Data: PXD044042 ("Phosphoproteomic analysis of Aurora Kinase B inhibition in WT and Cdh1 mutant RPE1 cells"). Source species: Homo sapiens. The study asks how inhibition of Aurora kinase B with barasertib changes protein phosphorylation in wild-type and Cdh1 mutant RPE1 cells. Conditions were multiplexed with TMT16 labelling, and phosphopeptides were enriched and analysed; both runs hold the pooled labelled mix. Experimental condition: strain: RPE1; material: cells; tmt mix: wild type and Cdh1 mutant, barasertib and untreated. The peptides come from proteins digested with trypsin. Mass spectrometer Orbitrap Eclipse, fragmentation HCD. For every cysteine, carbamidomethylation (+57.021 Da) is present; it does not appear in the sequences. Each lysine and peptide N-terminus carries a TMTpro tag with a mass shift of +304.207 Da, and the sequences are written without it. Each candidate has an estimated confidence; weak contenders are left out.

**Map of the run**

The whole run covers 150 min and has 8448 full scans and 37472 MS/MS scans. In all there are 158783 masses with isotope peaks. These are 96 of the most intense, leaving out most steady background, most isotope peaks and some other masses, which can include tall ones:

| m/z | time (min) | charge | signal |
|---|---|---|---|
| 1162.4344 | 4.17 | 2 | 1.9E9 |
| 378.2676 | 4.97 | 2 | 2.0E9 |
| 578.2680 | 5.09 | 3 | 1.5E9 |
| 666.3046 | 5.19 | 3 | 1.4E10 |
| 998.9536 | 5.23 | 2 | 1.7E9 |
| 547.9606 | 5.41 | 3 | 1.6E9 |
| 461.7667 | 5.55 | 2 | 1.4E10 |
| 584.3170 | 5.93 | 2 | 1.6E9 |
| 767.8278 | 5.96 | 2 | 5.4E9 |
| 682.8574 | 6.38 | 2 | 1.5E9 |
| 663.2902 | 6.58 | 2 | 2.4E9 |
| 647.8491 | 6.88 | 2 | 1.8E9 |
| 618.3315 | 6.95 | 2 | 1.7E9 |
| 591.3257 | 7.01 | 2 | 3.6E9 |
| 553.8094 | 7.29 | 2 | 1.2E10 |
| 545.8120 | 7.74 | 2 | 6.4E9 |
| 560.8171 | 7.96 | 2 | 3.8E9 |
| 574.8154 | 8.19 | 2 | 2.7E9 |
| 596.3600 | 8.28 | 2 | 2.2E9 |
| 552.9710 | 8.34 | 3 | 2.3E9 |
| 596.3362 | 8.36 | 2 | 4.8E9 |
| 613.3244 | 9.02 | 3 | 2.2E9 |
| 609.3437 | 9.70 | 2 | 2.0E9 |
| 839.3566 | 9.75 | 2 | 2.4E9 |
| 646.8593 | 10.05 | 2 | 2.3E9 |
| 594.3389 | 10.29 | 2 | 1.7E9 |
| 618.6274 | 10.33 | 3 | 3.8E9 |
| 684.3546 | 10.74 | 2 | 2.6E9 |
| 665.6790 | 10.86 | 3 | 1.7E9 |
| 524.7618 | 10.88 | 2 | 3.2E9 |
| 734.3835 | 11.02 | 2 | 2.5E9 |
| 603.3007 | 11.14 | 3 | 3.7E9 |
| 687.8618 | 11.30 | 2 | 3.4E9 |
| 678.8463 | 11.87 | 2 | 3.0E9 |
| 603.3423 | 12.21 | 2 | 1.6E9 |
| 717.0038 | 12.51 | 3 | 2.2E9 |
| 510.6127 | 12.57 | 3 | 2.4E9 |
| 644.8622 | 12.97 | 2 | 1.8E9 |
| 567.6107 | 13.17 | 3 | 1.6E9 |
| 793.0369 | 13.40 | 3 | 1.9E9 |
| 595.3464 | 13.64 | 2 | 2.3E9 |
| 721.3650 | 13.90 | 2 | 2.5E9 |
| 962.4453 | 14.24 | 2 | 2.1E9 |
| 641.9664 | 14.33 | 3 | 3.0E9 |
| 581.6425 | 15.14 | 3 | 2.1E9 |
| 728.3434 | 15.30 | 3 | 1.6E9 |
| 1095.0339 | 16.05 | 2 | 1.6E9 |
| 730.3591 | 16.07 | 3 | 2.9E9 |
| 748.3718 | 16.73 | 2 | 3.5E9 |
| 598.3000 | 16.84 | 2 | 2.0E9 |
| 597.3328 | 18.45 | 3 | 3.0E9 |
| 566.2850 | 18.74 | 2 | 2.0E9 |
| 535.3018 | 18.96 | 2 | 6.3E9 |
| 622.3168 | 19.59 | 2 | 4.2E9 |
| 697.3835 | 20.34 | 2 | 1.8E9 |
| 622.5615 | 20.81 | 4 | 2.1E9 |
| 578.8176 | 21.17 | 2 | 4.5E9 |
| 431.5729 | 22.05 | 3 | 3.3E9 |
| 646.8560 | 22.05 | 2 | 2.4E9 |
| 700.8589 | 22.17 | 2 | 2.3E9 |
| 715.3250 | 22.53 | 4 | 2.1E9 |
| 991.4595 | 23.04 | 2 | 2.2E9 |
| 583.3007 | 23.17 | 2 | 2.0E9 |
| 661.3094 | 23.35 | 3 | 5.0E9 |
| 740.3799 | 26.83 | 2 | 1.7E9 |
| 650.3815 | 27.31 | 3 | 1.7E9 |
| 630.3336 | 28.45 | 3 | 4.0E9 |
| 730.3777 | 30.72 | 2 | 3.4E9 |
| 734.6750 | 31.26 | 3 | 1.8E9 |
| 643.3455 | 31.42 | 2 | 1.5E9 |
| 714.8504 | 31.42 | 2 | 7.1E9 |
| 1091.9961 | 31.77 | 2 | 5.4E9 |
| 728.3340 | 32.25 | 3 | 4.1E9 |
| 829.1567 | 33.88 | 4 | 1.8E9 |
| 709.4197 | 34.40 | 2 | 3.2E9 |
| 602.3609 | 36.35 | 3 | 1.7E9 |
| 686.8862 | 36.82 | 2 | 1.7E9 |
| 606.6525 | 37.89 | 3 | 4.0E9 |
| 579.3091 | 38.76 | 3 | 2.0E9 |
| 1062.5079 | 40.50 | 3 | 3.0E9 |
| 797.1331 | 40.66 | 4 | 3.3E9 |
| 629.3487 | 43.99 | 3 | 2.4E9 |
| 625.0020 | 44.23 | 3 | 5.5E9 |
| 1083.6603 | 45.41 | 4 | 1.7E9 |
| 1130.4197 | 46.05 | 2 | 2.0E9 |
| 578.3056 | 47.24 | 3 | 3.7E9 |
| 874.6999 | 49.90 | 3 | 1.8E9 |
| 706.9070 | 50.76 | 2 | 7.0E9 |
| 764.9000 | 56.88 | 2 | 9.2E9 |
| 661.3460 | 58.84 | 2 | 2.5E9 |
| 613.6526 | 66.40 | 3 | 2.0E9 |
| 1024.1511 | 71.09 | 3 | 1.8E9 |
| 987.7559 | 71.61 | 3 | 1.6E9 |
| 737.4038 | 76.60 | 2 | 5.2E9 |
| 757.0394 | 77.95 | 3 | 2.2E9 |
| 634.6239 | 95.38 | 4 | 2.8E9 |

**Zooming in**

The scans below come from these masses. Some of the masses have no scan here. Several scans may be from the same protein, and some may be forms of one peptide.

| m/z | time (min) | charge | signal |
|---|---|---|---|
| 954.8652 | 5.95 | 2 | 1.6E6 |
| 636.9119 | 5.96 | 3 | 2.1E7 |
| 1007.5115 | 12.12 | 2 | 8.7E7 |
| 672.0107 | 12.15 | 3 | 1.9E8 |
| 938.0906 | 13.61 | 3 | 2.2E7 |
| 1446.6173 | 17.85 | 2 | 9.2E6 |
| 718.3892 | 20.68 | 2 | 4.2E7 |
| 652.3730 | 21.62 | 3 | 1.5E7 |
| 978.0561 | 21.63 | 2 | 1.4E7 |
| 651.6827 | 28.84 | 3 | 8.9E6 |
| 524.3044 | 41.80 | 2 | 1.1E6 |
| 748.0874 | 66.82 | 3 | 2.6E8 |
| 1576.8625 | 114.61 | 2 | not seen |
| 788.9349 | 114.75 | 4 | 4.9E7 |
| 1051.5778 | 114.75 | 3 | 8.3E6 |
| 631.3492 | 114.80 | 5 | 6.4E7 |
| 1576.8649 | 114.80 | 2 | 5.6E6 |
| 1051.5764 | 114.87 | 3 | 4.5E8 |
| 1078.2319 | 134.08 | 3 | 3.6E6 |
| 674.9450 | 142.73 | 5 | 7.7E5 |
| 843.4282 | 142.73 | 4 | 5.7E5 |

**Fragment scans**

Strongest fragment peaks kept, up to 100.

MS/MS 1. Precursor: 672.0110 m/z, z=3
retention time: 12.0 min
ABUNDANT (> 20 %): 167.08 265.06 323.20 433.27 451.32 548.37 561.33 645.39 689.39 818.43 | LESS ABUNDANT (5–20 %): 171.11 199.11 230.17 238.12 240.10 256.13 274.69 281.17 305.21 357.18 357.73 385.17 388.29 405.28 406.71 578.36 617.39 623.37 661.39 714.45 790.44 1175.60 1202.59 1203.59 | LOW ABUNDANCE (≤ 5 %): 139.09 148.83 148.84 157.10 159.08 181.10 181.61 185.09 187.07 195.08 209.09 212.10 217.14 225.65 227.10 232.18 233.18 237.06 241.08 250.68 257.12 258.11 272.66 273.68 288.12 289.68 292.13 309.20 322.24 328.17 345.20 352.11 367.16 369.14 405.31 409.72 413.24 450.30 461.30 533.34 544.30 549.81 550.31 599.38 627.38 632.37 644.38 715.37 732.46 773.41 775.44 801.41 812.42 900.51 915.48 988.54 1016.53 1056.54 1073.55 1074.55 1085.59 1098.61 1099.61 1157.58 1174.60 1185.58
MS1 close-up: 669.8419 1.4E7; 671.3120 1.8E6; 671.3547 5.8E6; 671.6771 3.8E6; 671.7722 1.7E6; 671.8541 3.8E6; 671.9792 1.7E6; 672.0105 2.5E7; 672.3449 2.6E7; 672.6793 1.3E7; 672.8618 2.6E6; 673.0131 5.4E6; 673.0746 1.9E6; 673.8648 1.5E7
Fragment ions: y1 451.32, y2 548.37, y2^2 274.69, y3 715.37, y4 812.42, y4^2 406.71, b1 433.27, b2 561.33, b3 689.39, b4 818.43, b5 915.48, b6 1016.53, b7 1073.55, b8 1202.59, y3-98 617.39, y3-98^2 309.20, y4-98 714.45, y4-98^2 357.73, y6-98 900.51, y8-98 1098.61, y8-98^2 549.81, b2-17 544.30, b4-17 801.41, b8-17 1185.58, a1 405.28, a2 533.34, a3 661.39, a4 790.44, a6 988.54, a8 1174.60, TG internal 159.08, PT-28 internal 171.11, PT-18 internal 181.10, GE internal 187.07, PT internal 199.11, EP-18 internal 209.09, EP internal 227.10, PS[+79.9663]-28 internal 237.06, PTG-18 internal 238.12, QE-18 internal 240.10, PTG internal 256.13, QQ internal 257.12, QE internal 258.11, PS[+79.9663] internal 265.06, TGE internal 288.12, EPTG internal 385.17, cleaved tag 305.21, b7 M+1 1074.55, y8-98 M+1 1099.61, b8 M+1 1203.59
Rank 1: QQQEPTGEPS[+79.9663]PK, very high, 99%

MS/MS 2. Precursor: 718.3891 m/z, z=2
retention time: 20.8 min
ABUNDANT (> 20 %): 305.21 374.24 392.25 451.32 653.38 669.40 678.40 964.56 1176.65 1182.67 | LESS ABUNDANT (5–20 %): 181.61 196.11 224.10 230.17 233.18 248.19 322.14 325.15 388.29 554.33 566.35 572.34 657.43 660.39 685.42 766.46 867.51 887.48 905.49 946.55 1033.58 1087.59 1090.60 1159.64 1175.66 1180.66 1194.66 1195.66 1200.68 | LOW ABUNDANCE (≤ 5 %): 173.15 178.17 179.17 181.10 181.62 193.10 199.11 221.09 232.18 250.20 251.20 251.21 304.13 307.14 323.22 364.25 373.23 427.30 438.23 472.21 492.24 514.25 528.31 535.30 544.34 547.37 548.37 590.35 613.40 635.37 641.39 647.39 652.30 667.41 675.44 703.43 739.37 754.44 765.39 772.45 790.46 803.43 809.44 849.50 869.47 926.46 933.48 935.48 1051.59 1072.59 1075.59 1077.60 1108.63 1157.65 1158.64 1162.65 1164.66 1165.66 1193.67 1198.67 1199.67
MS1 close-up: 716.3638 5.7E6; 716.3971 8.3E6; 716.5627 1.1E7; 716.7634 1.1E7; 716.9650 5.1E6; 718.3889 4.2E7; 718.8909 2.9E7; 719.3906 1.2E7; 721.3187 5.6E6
Fragment ions: y1 451.32, y2 566.35, y3 653.38, y4 766.46, y5 867.51, y6 964.56, b1 472.21, y3-18 635.37, y5-18 849.50, y6-18 946.55, b3-98 572.34, b3-18 652.30, b4-98 685.42, b4-18 765.39, b5-98 772.45, b6-98 887.48, prec-98^2 669.40, PTISD internal 514.25, cleaved tag 305.21
Rank 1: S[+79.9663]PTISDK, very high, 99%

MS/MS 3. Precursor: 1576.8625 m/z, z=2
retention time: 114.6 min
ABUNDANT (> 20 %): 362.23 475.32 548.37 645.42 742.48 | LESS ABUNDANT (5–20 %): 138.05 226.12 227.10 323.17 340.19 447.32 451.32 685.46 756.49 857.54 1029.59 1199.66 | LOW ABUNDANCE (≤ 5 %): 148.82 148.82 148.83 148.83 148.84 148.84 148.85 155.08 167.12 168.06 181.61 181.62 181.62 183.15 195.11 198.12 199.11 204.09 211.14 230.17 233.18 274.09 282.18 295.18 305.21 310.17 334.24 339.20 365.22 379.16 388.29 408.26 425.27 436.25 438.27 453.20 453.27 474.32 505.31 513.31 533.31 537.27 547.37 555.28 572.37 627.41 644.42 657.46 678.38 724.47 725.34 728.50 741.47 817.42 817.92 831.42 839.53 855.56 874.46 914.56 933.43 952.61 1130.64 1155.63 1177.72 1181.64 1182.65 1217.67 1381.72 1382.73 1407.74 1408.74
Fragment ions: y1 451.32, y2 548.37, y3 645.42, y4 742.48, y5 855.56, y6 952.61, y9 1177.72, b1 362.23, b2 475.32, b3 572.37, b4 685.46, b5 756.49, b6 857.54, b7 914.56, b8 1029.59, b9 1130.64, y3-18 627.41, y4-18 724.47, b6-18 839.53, b10-98 1199.66, a1 334.24, a2 447.32, a4 657.46, a5 728.50, PG internal 155.08, PP-28 internal 167.12, IP-28 internal 183.15, PP internal 195.11, PE-28 internal 199.11, IP internal 211.14, PGA internal 226.12, PE internal 227.10, PLA internal 282.18, PGAP internal 323.17, LPGA internal 339.20, PEL internal 340.19, PGAPL internal 436.25, PEPE internal 453.20, PELL internal 453.27, PGAPLP internal 533.31, PLATGD internal 555.28, cleaved tag 305.21
Rank 1: GIPLATGDTS[+79.9663]PEPELLPGAPLPPPK, very high, 98%

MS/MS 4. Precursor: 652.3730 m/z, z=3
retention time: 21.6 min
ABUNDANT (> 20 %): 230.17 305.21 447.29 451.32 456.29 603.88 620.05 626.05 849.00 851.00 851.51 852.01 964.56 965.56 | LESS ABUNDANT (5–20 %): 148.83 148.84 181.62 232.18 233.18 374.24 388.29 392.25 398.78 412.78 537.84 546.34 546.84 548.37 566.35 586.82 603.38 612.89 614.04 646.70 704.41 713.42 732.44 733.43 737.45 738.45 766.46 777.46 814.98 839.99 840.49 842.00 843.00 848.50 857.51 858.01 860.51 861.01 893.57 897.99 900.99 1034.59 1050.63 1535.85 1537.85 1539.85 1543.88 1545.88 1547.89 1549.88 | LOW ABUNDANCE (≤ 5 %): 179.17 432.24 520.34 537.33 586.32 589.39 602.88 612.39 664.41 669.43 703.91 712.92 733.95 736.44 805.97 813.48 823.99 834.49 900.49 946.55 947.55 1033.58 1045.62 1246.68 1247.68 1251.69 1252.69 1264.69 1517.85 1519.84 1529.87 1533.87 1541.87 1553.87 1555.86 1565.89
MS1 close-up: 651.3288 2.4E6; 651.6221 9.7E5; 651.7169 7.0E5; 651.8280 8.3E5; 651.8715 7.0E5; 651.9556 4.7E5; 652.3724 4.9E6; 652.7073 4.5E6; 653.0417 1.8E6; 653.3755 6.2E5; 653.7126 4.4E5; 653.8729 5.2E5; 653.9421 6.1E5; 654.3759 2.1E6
Compared with scan 2, the neutral mass is about 519.33 Da heavier. The peaks in common include that scan's y1, y2, y4 and y6.
Fragment ions: y1 451.32, y2 566.35, y4 766.46, y6 964.56, b1 392.25, b2^2 412.78, y6-18 946.55, y7-98 1033.58, b3-98 893.57, b3-98^2 447.29, b5-98^2 546.34, b5-18^2 586.32, b6-98^2 602.88, b8-98^2 703.91, prec-17^3 646.70, cleaved tag 305.21, b5-18^2 M+1 586.82, y6-18 M+1 947.55
Rank 1: SKS[+79.9663]PTISDK, very high, 99%

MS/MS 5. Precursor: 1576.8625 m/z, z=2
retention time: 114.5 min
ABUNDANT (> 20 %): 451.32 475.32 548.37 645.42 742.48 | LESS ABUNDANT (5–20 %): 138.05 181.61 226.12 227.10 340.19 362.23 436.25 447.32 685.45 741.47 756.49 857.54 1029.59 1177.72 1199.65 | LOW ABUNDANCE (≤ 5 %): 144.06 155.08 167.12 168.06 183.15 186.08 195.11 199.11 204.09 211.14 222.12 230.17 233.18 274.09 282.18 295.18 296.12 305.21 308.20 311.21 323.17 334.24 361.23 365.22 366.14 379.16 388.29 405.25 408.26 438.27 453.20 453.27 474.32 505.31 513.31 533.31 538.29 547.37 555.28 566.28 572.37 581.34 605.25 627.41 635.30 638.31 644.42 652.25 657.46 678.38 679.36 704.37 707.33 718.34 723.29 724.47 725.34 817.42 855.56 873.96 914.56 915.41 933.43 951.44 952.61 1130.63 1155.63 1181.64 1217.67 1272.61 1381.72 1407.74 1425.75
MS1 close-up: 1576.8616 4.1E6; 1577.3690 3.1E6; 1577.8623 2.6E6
Same precursor as scan 3 and at about the same time. The peaks in common include that scan's b9, y1, y2, y3, y4, y5, y6 and y9.
Fragment ions: y1 451.32, y2 548.37, y3 645.42, y4 742.48, y5 855.56, y6 952.61, y9 1177.72, b1 362.23, b2 475.32, b3 572.37, b4 685.45, b5 756.49, b6 857.54, b7 914.56, b8 1029.59, b9 1130.63, y3-18 627.41, y4-18 724.47, b10-98 1199.65, b12-98 1425.75, a1 334.24, a2 447.32, a4 657.46, PG internal 155.08, PP-28 internal 167.12, IP-28 internal 183.15, PP internal 195.11, PE-28 internal 199.11, IP internal 211.14, PGA internal 226.12, PE internal 227.10, PLA internal 282.18, PLP internal 308.20, PGAP internal 323.17, PEL internal 340.19, PLPP internal 405.25, PGAPL internal 436.25, PEPE internal 453.20, PELL internal 453.27, PGAPLP internal 533.31, PLATGD internal 555.28, PEPEL internal 566.28, PEPELL internal 679.36, cleaved tag 305.21
Rank 1: GIPLATGDTS[+79.9663]PEPELLPGAPLPPPK, very high, 98%

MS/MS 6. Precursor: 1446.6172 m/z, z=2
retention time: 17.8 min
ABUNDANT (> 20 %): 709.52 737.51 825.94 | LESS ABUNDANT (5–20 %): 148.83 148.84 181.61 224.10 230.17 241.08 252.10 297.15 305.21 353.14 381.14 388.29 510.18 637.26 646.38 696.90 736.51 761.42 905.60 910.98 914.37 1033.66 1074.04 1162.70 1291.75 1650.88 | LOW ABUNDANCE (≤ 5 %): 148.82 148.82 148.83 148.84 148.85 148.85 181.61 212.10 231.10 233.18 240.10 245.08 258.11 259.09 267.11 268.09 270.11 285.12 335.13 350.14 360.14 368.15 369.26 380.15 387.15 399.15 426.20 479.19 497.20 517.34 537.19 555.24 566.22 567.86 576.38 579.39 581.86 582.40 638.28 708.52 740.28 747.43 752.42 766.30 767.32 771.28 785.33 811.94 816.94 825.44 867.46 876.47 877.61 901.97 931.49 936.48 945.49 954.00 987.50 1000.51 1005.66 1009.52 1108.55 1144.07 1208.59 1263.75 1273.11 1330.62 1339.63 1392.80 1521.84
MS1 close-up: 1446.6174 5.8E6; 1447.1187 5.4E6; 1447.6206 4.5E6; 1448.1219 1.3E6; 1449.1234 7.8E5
Fragment ions: b1 737.51, b3 905.60, b4 1033.66, b5 1162.70, b6 1291.75, b7 1392.80, b8 1521.84, b9 1650.88, b9^2 825.94, b10^2 876.47, y2-18 245.08, b9-18^2 816.94, b10-18^2 867.46, b11-98^2 910.98, a1 709.52, a3 877.61, a4 1005.66, a6 1263.75, PAQ internal 297.15, EET internal 360.14, QEE internal 387.15, PAQE internal 426.20, PAQEE internal 555.24, cleaved tag 305.21
Rank 1: KPAQEETEETS[+79.9663]SQES[+79.9663]AEED, low, 40% or KPAQEETEET[+79.9663]SSQES[+79.9663]AEED, very low, 20% or KPAQEETEETS[+79.9663]S[+79.9663]QESAEED, very low, 20% or KPAQEETEET[+79.9663]SS[+79.9663]QESAEED, very low, 10%

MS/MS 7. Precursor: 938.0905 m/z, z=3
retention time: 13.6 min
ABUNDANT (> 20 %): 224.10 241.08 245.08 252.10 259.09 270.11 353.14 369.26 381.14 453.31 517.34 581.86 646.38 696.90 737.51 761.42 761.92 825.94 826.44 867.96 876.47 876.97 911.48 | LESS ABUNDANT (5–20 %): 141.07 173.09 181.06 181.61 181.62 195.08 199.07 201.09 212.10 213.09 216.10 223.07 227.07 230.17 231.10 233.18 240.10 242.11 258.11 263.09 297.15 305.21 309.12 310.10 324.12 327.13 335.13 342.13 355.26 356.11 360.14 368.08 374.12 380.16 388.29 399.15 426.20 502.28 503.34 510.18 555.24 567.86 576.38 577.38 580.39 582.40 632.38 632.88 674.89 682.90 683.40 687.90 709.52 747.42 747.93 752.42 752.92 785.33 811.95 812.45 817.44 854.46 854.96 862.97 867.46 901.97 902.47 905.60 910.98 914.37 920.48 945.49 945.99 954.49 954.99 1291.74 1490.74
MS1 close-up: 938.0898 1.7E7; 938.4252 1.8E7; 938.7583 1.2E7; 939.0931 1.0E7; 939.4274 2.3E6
Fragment ions: y2 263.09, b1 737.51, b1^2 369.26, b3 905.60, b3^2 453.31, b4^2 517.34, b5^2 581.86, b6 1291.74, b6^2 646.38, b7^2 696.90, b8^2 761.42, b9^2 825.94, b10^2 876.47, y2-18 245.08, y3-18 374.12, b7-18^2 687.90, b8-18^2 752.42, b9-17^2 817.44, b10-18^2 867.46, b10-17^2 867.96, b11-98^2 910.98, b12-98^2 954.49, a1 709.52, PAQ internal 297.15, EET-18 internal 342.13, EET internal 360.14, PAQE internal 426.20, PAQEE internal 555.24, cleaved tag 305.21, b8-18^2 M+1 752.92, b8^2 M+1 761.92, b9^2 M+1 826.44, b10^2 M+1 876.97, b11-98^2 M+1 911.48, b12-98^2 M+1 954.99
Rank 1: KPAQEETEETS[+79.9663]SQESAEED, low, 50% or KPAQEETEET[+79.9663]SSQESAEED, very low, 35% or KPAQEETEETSS[+79.9663]QESAEED, very low, 10% or KPAQEETEETSSQES[+79.9663]AEED, very low, 5%

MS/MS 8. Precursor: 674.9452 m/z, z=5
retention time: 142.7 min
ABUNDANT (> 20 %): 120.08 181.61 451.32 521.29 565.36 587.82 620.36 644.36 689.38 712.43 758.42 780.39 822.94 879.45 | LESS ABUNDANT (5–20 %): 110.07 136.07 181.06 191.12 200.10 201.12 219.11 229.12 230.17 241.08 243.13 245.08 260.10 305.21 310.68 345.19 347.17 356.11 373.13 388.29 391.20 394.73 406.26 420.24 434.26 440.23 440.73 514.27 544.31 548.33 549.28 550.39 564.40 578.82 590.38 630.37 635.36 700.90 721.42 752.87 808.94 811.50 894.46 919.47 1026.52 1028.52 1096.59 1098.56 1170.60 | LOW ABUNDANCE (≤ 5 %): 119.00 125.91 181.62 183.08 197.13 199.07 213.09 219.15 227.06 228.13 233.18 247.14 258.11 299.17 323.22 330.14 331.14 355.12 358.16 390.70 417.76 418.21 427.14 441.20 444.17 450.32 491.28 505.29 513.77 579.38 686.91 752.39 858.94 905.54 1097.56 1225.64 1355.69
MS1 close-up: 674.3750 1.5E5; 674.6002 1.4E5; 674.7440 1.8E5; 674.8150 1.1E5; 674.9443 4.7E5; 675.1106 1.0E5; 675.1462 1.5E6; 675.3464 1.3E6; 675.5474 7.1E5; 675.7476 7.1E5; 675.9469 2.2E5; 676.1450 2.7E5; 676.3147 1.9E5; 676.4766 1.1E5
Fragment ions: y1 451.32, y2 565.36, y3 712.43, y4 811.50, b1 406.26, b2 521.29, b3 620.36, b4 780.39, b5 879.45, b6 1026.52, b7 1097.56, y2-17 548.33, a4 752.39, AQV internal 299.17, MQA internal 331.14, QAF internal 347.17, QED-18 internal 355.12, EDL internal 358.16, QED internal 373.13, FAAQ internal 418.21, AQED internal 444.17, F immonium 120.08, cleaved tag 305.21, b7 M+1 1098.56
Rank 1: TDVCVFAAQEDLETMQAFAQVFNK, high, 90%

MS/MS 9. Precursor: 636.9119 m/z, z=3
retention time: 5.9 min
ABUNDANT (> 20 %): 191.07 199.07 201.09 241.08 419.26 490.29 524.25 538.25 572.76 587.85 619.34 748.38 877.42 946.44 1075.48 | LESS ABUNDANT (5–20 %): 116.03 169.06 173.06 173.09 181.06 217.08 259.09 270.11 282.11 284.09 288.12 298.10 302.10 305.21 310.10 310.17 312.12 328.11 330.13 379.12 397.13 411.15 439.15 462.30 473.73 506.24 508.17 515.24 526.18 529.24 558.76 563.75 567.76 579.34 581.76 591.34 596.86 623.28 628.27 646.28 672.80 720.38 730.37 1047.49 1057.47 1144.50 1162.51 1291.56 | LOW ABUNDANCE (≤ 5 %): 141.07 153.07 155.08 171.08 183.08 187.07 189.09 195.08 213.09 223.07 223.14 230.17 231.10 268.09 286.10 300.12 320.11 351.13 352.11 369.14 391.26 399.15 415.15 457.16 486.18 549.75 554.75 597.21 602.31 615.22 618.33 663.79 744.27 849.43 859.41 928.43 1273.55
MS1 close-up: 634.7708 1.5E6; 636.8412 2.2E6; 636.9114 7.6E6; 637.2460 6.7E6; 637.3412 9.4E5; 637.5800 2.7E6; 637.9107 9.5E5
Fragment ions: y2 191.07, y3 320.11, b1 419.26, b2 490.29, b3 619.34, b4 748.38, b5 877.42, y1-18 116.03, y2-18 173.06, y3-18 302.10, b3-17 602.31, b4-18 730.37, b5-18 859.41, b6-98 946.44, b7-98 1075.48, b8-98 1162.51, b9-98 1291.56, a1 391.26, a2 462.30, a3 591.34, a4 720.38, a5 849.43, EG-18 internal 169.06, AE-28 internal 173.09, AE-18 internal 183.08, EG internal 187.07, ES-28 internal 189.09, ES-18 internal 199.07, AE internal 201.09, ES internal 217.08, EE-28 internal 231.10, EE-18 internal 241.08, EE internal 259.09, SEA-18 internal 270.11, SEA internal 288.12, AEE-18 internal 312.12, AEE internal 330.13, cleaved tag 305.21
Rank 1: NAEEES[+79.9663]ESEAEEGD, very high, 99%

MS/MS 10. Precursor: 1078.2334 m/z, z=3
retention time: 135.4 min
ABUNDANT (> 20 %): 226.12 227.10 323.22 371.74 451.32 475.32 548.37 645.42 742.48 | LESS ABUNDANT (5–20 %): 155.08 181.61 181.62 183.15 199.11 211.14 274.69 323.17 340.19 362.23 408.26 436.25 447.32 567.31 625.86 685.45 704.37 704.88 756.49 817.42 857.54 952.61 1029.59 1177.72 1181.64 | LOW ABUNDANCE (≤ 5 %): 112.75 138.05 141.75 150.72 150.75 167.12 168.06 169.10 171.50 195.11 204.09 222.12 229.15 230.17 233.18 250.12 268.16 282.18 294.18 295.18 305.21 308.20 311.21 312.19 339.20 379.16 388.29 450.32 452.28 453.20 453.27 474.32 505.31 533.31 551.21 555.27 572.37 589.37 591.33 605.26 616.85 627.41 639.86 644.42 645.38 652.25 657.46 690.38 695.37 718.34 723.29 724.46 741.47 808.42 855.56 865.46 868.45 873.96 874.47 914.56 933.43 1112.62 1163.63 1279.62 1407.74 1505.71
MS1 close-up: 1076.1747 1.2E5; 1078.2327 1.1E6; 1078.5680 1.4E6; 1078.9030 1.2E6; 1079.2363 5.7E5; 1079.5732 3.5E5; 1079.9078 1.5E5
Against scan 3, the neutral mass is about 79.97 Da heavier. Recurring here: that scan's b8, y1, y2, y3, y4, y5, y6 and y9.
Fragment ions: y1 451.32, y2 548.37, y2^2 274.69, y3 645.42, y3^2 323.22, y4 742.48, y4^2 371.74, y5 855.56, y6 952.61, y9 1177.72, y9^2 589.37, b1 362.23, b2 475.32, b3 572.37, b4 685.45, b5 756.49, b6 857.54, b7 914.56, b8 1029.59, y3-18 627.41, y4-18 724.46, b9-98 1112.62, b10-98 1279.62, b12-98 1505.71, a2 447.32, a4 657.46, PG internal 155.08, PP-28 internal 167.12, AP internal 169.10, IP-28 internal 183.15, PP internal 195.11, PE-28 internal 199.11, IP internal 211.14, PGA internal 226.12, PE internal 227.10, LPG internal 268.16, PLA internal 282.18, PLP internal 308.20, PGAP internal 323.17, LPGA internal 339.20, PEL internal 340.19, PGAPL internal 436.25, PEPE internal 453.20, PELL internal 453.27, PGAPLP internal 533.31, PLATGD internal 555.27, cleaved tag 305.21
Rank 1: GIPLATGDT[+79.9663]S[+79.9663]PEPELLPGAPLPPPK, very high, 99%

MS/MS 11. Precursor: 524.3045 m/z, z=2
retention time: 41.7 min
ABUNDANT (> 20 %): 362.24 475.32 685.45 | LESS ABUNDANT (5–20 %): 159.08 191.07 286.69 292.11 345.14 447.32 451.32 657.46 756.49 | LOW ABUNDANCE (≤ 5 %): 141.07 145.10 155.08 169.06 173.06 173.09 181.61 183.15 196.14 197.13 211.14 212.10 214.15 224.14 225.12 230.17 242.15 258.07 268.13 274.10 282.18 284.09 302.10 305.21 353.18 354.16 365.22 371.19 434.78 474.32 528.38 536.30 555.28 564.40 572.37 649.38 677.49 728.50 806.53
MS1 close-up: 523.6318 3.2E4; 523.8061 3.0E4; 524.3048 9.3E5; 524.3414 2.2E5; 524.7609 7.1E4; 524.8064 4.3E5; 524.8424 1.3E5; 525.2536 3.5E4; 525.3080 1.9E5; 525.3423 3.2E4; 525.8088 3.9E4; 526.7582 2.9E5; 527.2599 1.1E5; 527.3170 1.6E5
Relative to scan 3, the neutral mass is about 2105.12 Da lighter. Shared peaks include scan 3's b1, b2, b3, b4 and b5.
Fragment ions: y2 191.07, y3 292.11, b1 362.24, b2 475.32, b3 572.37, b4 685.45, b5 756.49, y2-18 173.06, y3-18 274.10, y4-18 345.14, y6-18 555.28, a2 447.32, a4 657.46, a5 728.50, TG-18 internal 141.07, AT-28 internal 145.10, AT-18 internal 155.08, TG internal 159.08, AT internal 173.09, IP-28 internal 183.15, IP internal 211.14, PLA internal 282.18, cleaved tag 305.21
Rank 1: GIPLATGD, very high, 99%

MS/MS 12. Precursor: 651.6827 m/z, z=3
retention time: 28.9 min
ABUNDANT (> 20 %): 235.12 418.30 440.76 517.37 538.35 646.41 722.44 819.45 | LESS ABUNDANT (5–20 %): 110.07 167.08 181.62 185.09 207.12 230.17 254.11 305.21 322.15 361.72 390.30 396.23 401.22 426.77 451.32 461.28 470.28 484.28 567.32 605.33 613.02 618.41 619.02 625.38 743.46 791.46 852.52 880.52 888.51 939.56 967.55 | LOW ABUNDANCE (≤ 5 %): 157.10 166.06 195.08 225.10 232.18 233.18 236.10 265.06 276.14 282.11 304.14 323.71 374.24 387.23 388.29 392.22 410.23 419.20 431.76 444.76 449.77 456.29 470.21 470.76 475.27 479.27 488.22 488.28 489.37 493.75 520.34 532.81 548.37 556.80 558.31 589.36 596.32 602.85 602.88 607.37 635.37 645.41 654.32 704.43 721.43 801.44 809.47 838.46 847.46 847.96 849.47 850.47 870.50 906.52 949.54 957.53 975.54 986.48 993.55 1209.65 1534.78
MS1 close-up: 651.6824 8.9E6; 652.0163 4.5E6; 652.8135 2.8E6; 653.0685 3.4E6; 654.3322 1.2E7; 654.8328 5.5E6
Fragment ions: y1 451.32, y2 538.35, y3 625.38, y4 722.44, y4^2 361.72, y6 986.48, y6^2 493.75, y9^2 654.32, b1 418.30, b2 517.37, b3 646.41, b4 743.46, b5 880.52, b5^2 440.76, b6 967.55, b6^2 484.28, b7^2 532.81, y2-18 520.34, y3-18 607.37, y4-18 704.43, y5-98 791.46, y5-98^2 396.23, y6-98 888.51, y6-98^2 444.76, y7-98 975.54, y7-98^2 488.28, y8-98^2 556.80, y9-98 1209.65, y9-98^2 605.33, b5-18^2 431.76, b6-18 949.54, b6-18^2 475.27, b8-98^2 567.32, a1 390.30, a2 489.37, a3 618.41, a5 852.52, a6 939.56, prec-98^3 619.02, SP-28 internal 157.10, SP-18 internal 167.08, SP internal 185.09, PH-28 internal 207.12, HS internal 225.10, PH internal 235.12, PS[+79.9663] internal 265.06, PHS-18 internal 304.14, PHS internal 322.15, PHSP internal 419.20, H immonium 110.07, cleaved tag 305.21
Rank 1: LVEPHSPS[+79.9663]PSSK, very high, 99%

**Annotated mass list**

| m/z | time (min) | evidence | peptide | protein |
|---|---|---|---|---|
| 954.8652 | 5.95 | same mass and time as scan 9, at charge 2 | NAEEES[+79.9663]ESEAEEGD | BZW1 |
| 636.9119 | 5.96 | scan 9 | NAEEES[+79.9663]ESEAEEGD | BZW1 |
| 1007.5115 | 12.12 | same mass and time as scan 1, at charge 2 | QQQEPTGEPS[+79.9663]PK | HMGA2 |
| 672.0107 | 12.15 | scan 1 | QQQEPTGEPS[+79.9663]PK | HMGA2 |
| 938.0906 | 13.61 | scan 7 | KPAQEETEETS[+79.9663]SQESAEED (site uncertain) | HMGA2 |
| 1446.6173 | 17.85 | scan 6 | KPAQEETEETS[+79.9663]SQES[+79.9663]AEED (site uncertain) | HMGA2 |
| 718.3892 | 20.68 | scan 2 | S[+79.9663]PTISDK | ZNF609 |
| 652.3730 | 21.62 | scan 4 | SKS[+79.9663]PTISDK | ZNF609 |
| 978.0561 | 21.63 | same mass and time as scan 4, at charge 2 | SKS[+79.9663]PTISDK | ZNF609 |
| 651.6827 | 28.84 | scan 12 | LVEPHSPS[+79.9663]PSSK | ZNF609 |
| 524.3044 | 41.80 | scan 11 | GIPLATGD | EIF3G |
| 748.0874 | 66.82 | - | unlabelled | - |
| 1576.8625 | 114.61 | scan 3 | GIPLATGDTS[+79.9663]PEPELLPGAPLPPPK | EIF3G |
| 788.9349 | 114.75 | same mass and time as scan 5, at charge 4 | GIPLATGDTS[+79.9663]PEPELLPGAPLPPPK | EIF3G |
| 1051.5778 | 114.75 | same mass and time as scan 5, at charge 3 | GIPLATGDTS[+79.9663]PEPELLPGAPLPPPK | EIF3G |
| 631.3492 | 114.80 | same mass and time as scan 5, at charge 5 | GIPLATGDTS[+79.9663]PEPELLPGAPLPPPK | EIF3G |
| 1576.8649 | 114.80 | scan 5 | GIPLATGDTS[+79.9663]PEPELLPGAPLPPPK | EIF3G |
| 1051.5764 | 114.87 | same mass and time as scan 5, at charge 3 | GIPLATGDTS[+79.9663]PEPELLPGAPLPPPK | EIF3G |
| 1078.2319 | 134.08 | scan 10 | GIPLATGDT[+79.9663]S[+79.9663]PEPELLPGAPLPPPK | EIF3G |
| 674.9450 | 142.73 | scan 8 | TDVCVFAAQEDLETMQAFAQVFNK | BZW1 |
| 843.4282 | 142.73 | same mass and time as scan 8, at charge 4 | TDVCVFAAQEDLETMQAFAQVFNK | BZW1 |

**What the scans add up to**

- Scans 1, 6 and 7: 2 peptides of High mobility group protein HMGI-C (HMGA2, P52926). These scans cover residues 35-46 and 91-109 of its 109 residues.
- Scans 2, 4 and 12: 3 peptides of Zinc finger protein 609 (ZNF609, O15014). These scans cover residues 571-582 and 1311-1319 of its 1411 residues.
- Scans 3, 5, 10 and 11: 2 peptides of Eukaryotic translation initiation factor 3 subunit G (EIF3G, O75821). These scans cover residues 33-57 of its 320 residues.
- Scans 8 and 9: 2 peptides of eIF5-mimic protein 2 (BZW1, Q7L1Q6). These scans cover residues 93-116 and 406-419 of its 419 residues.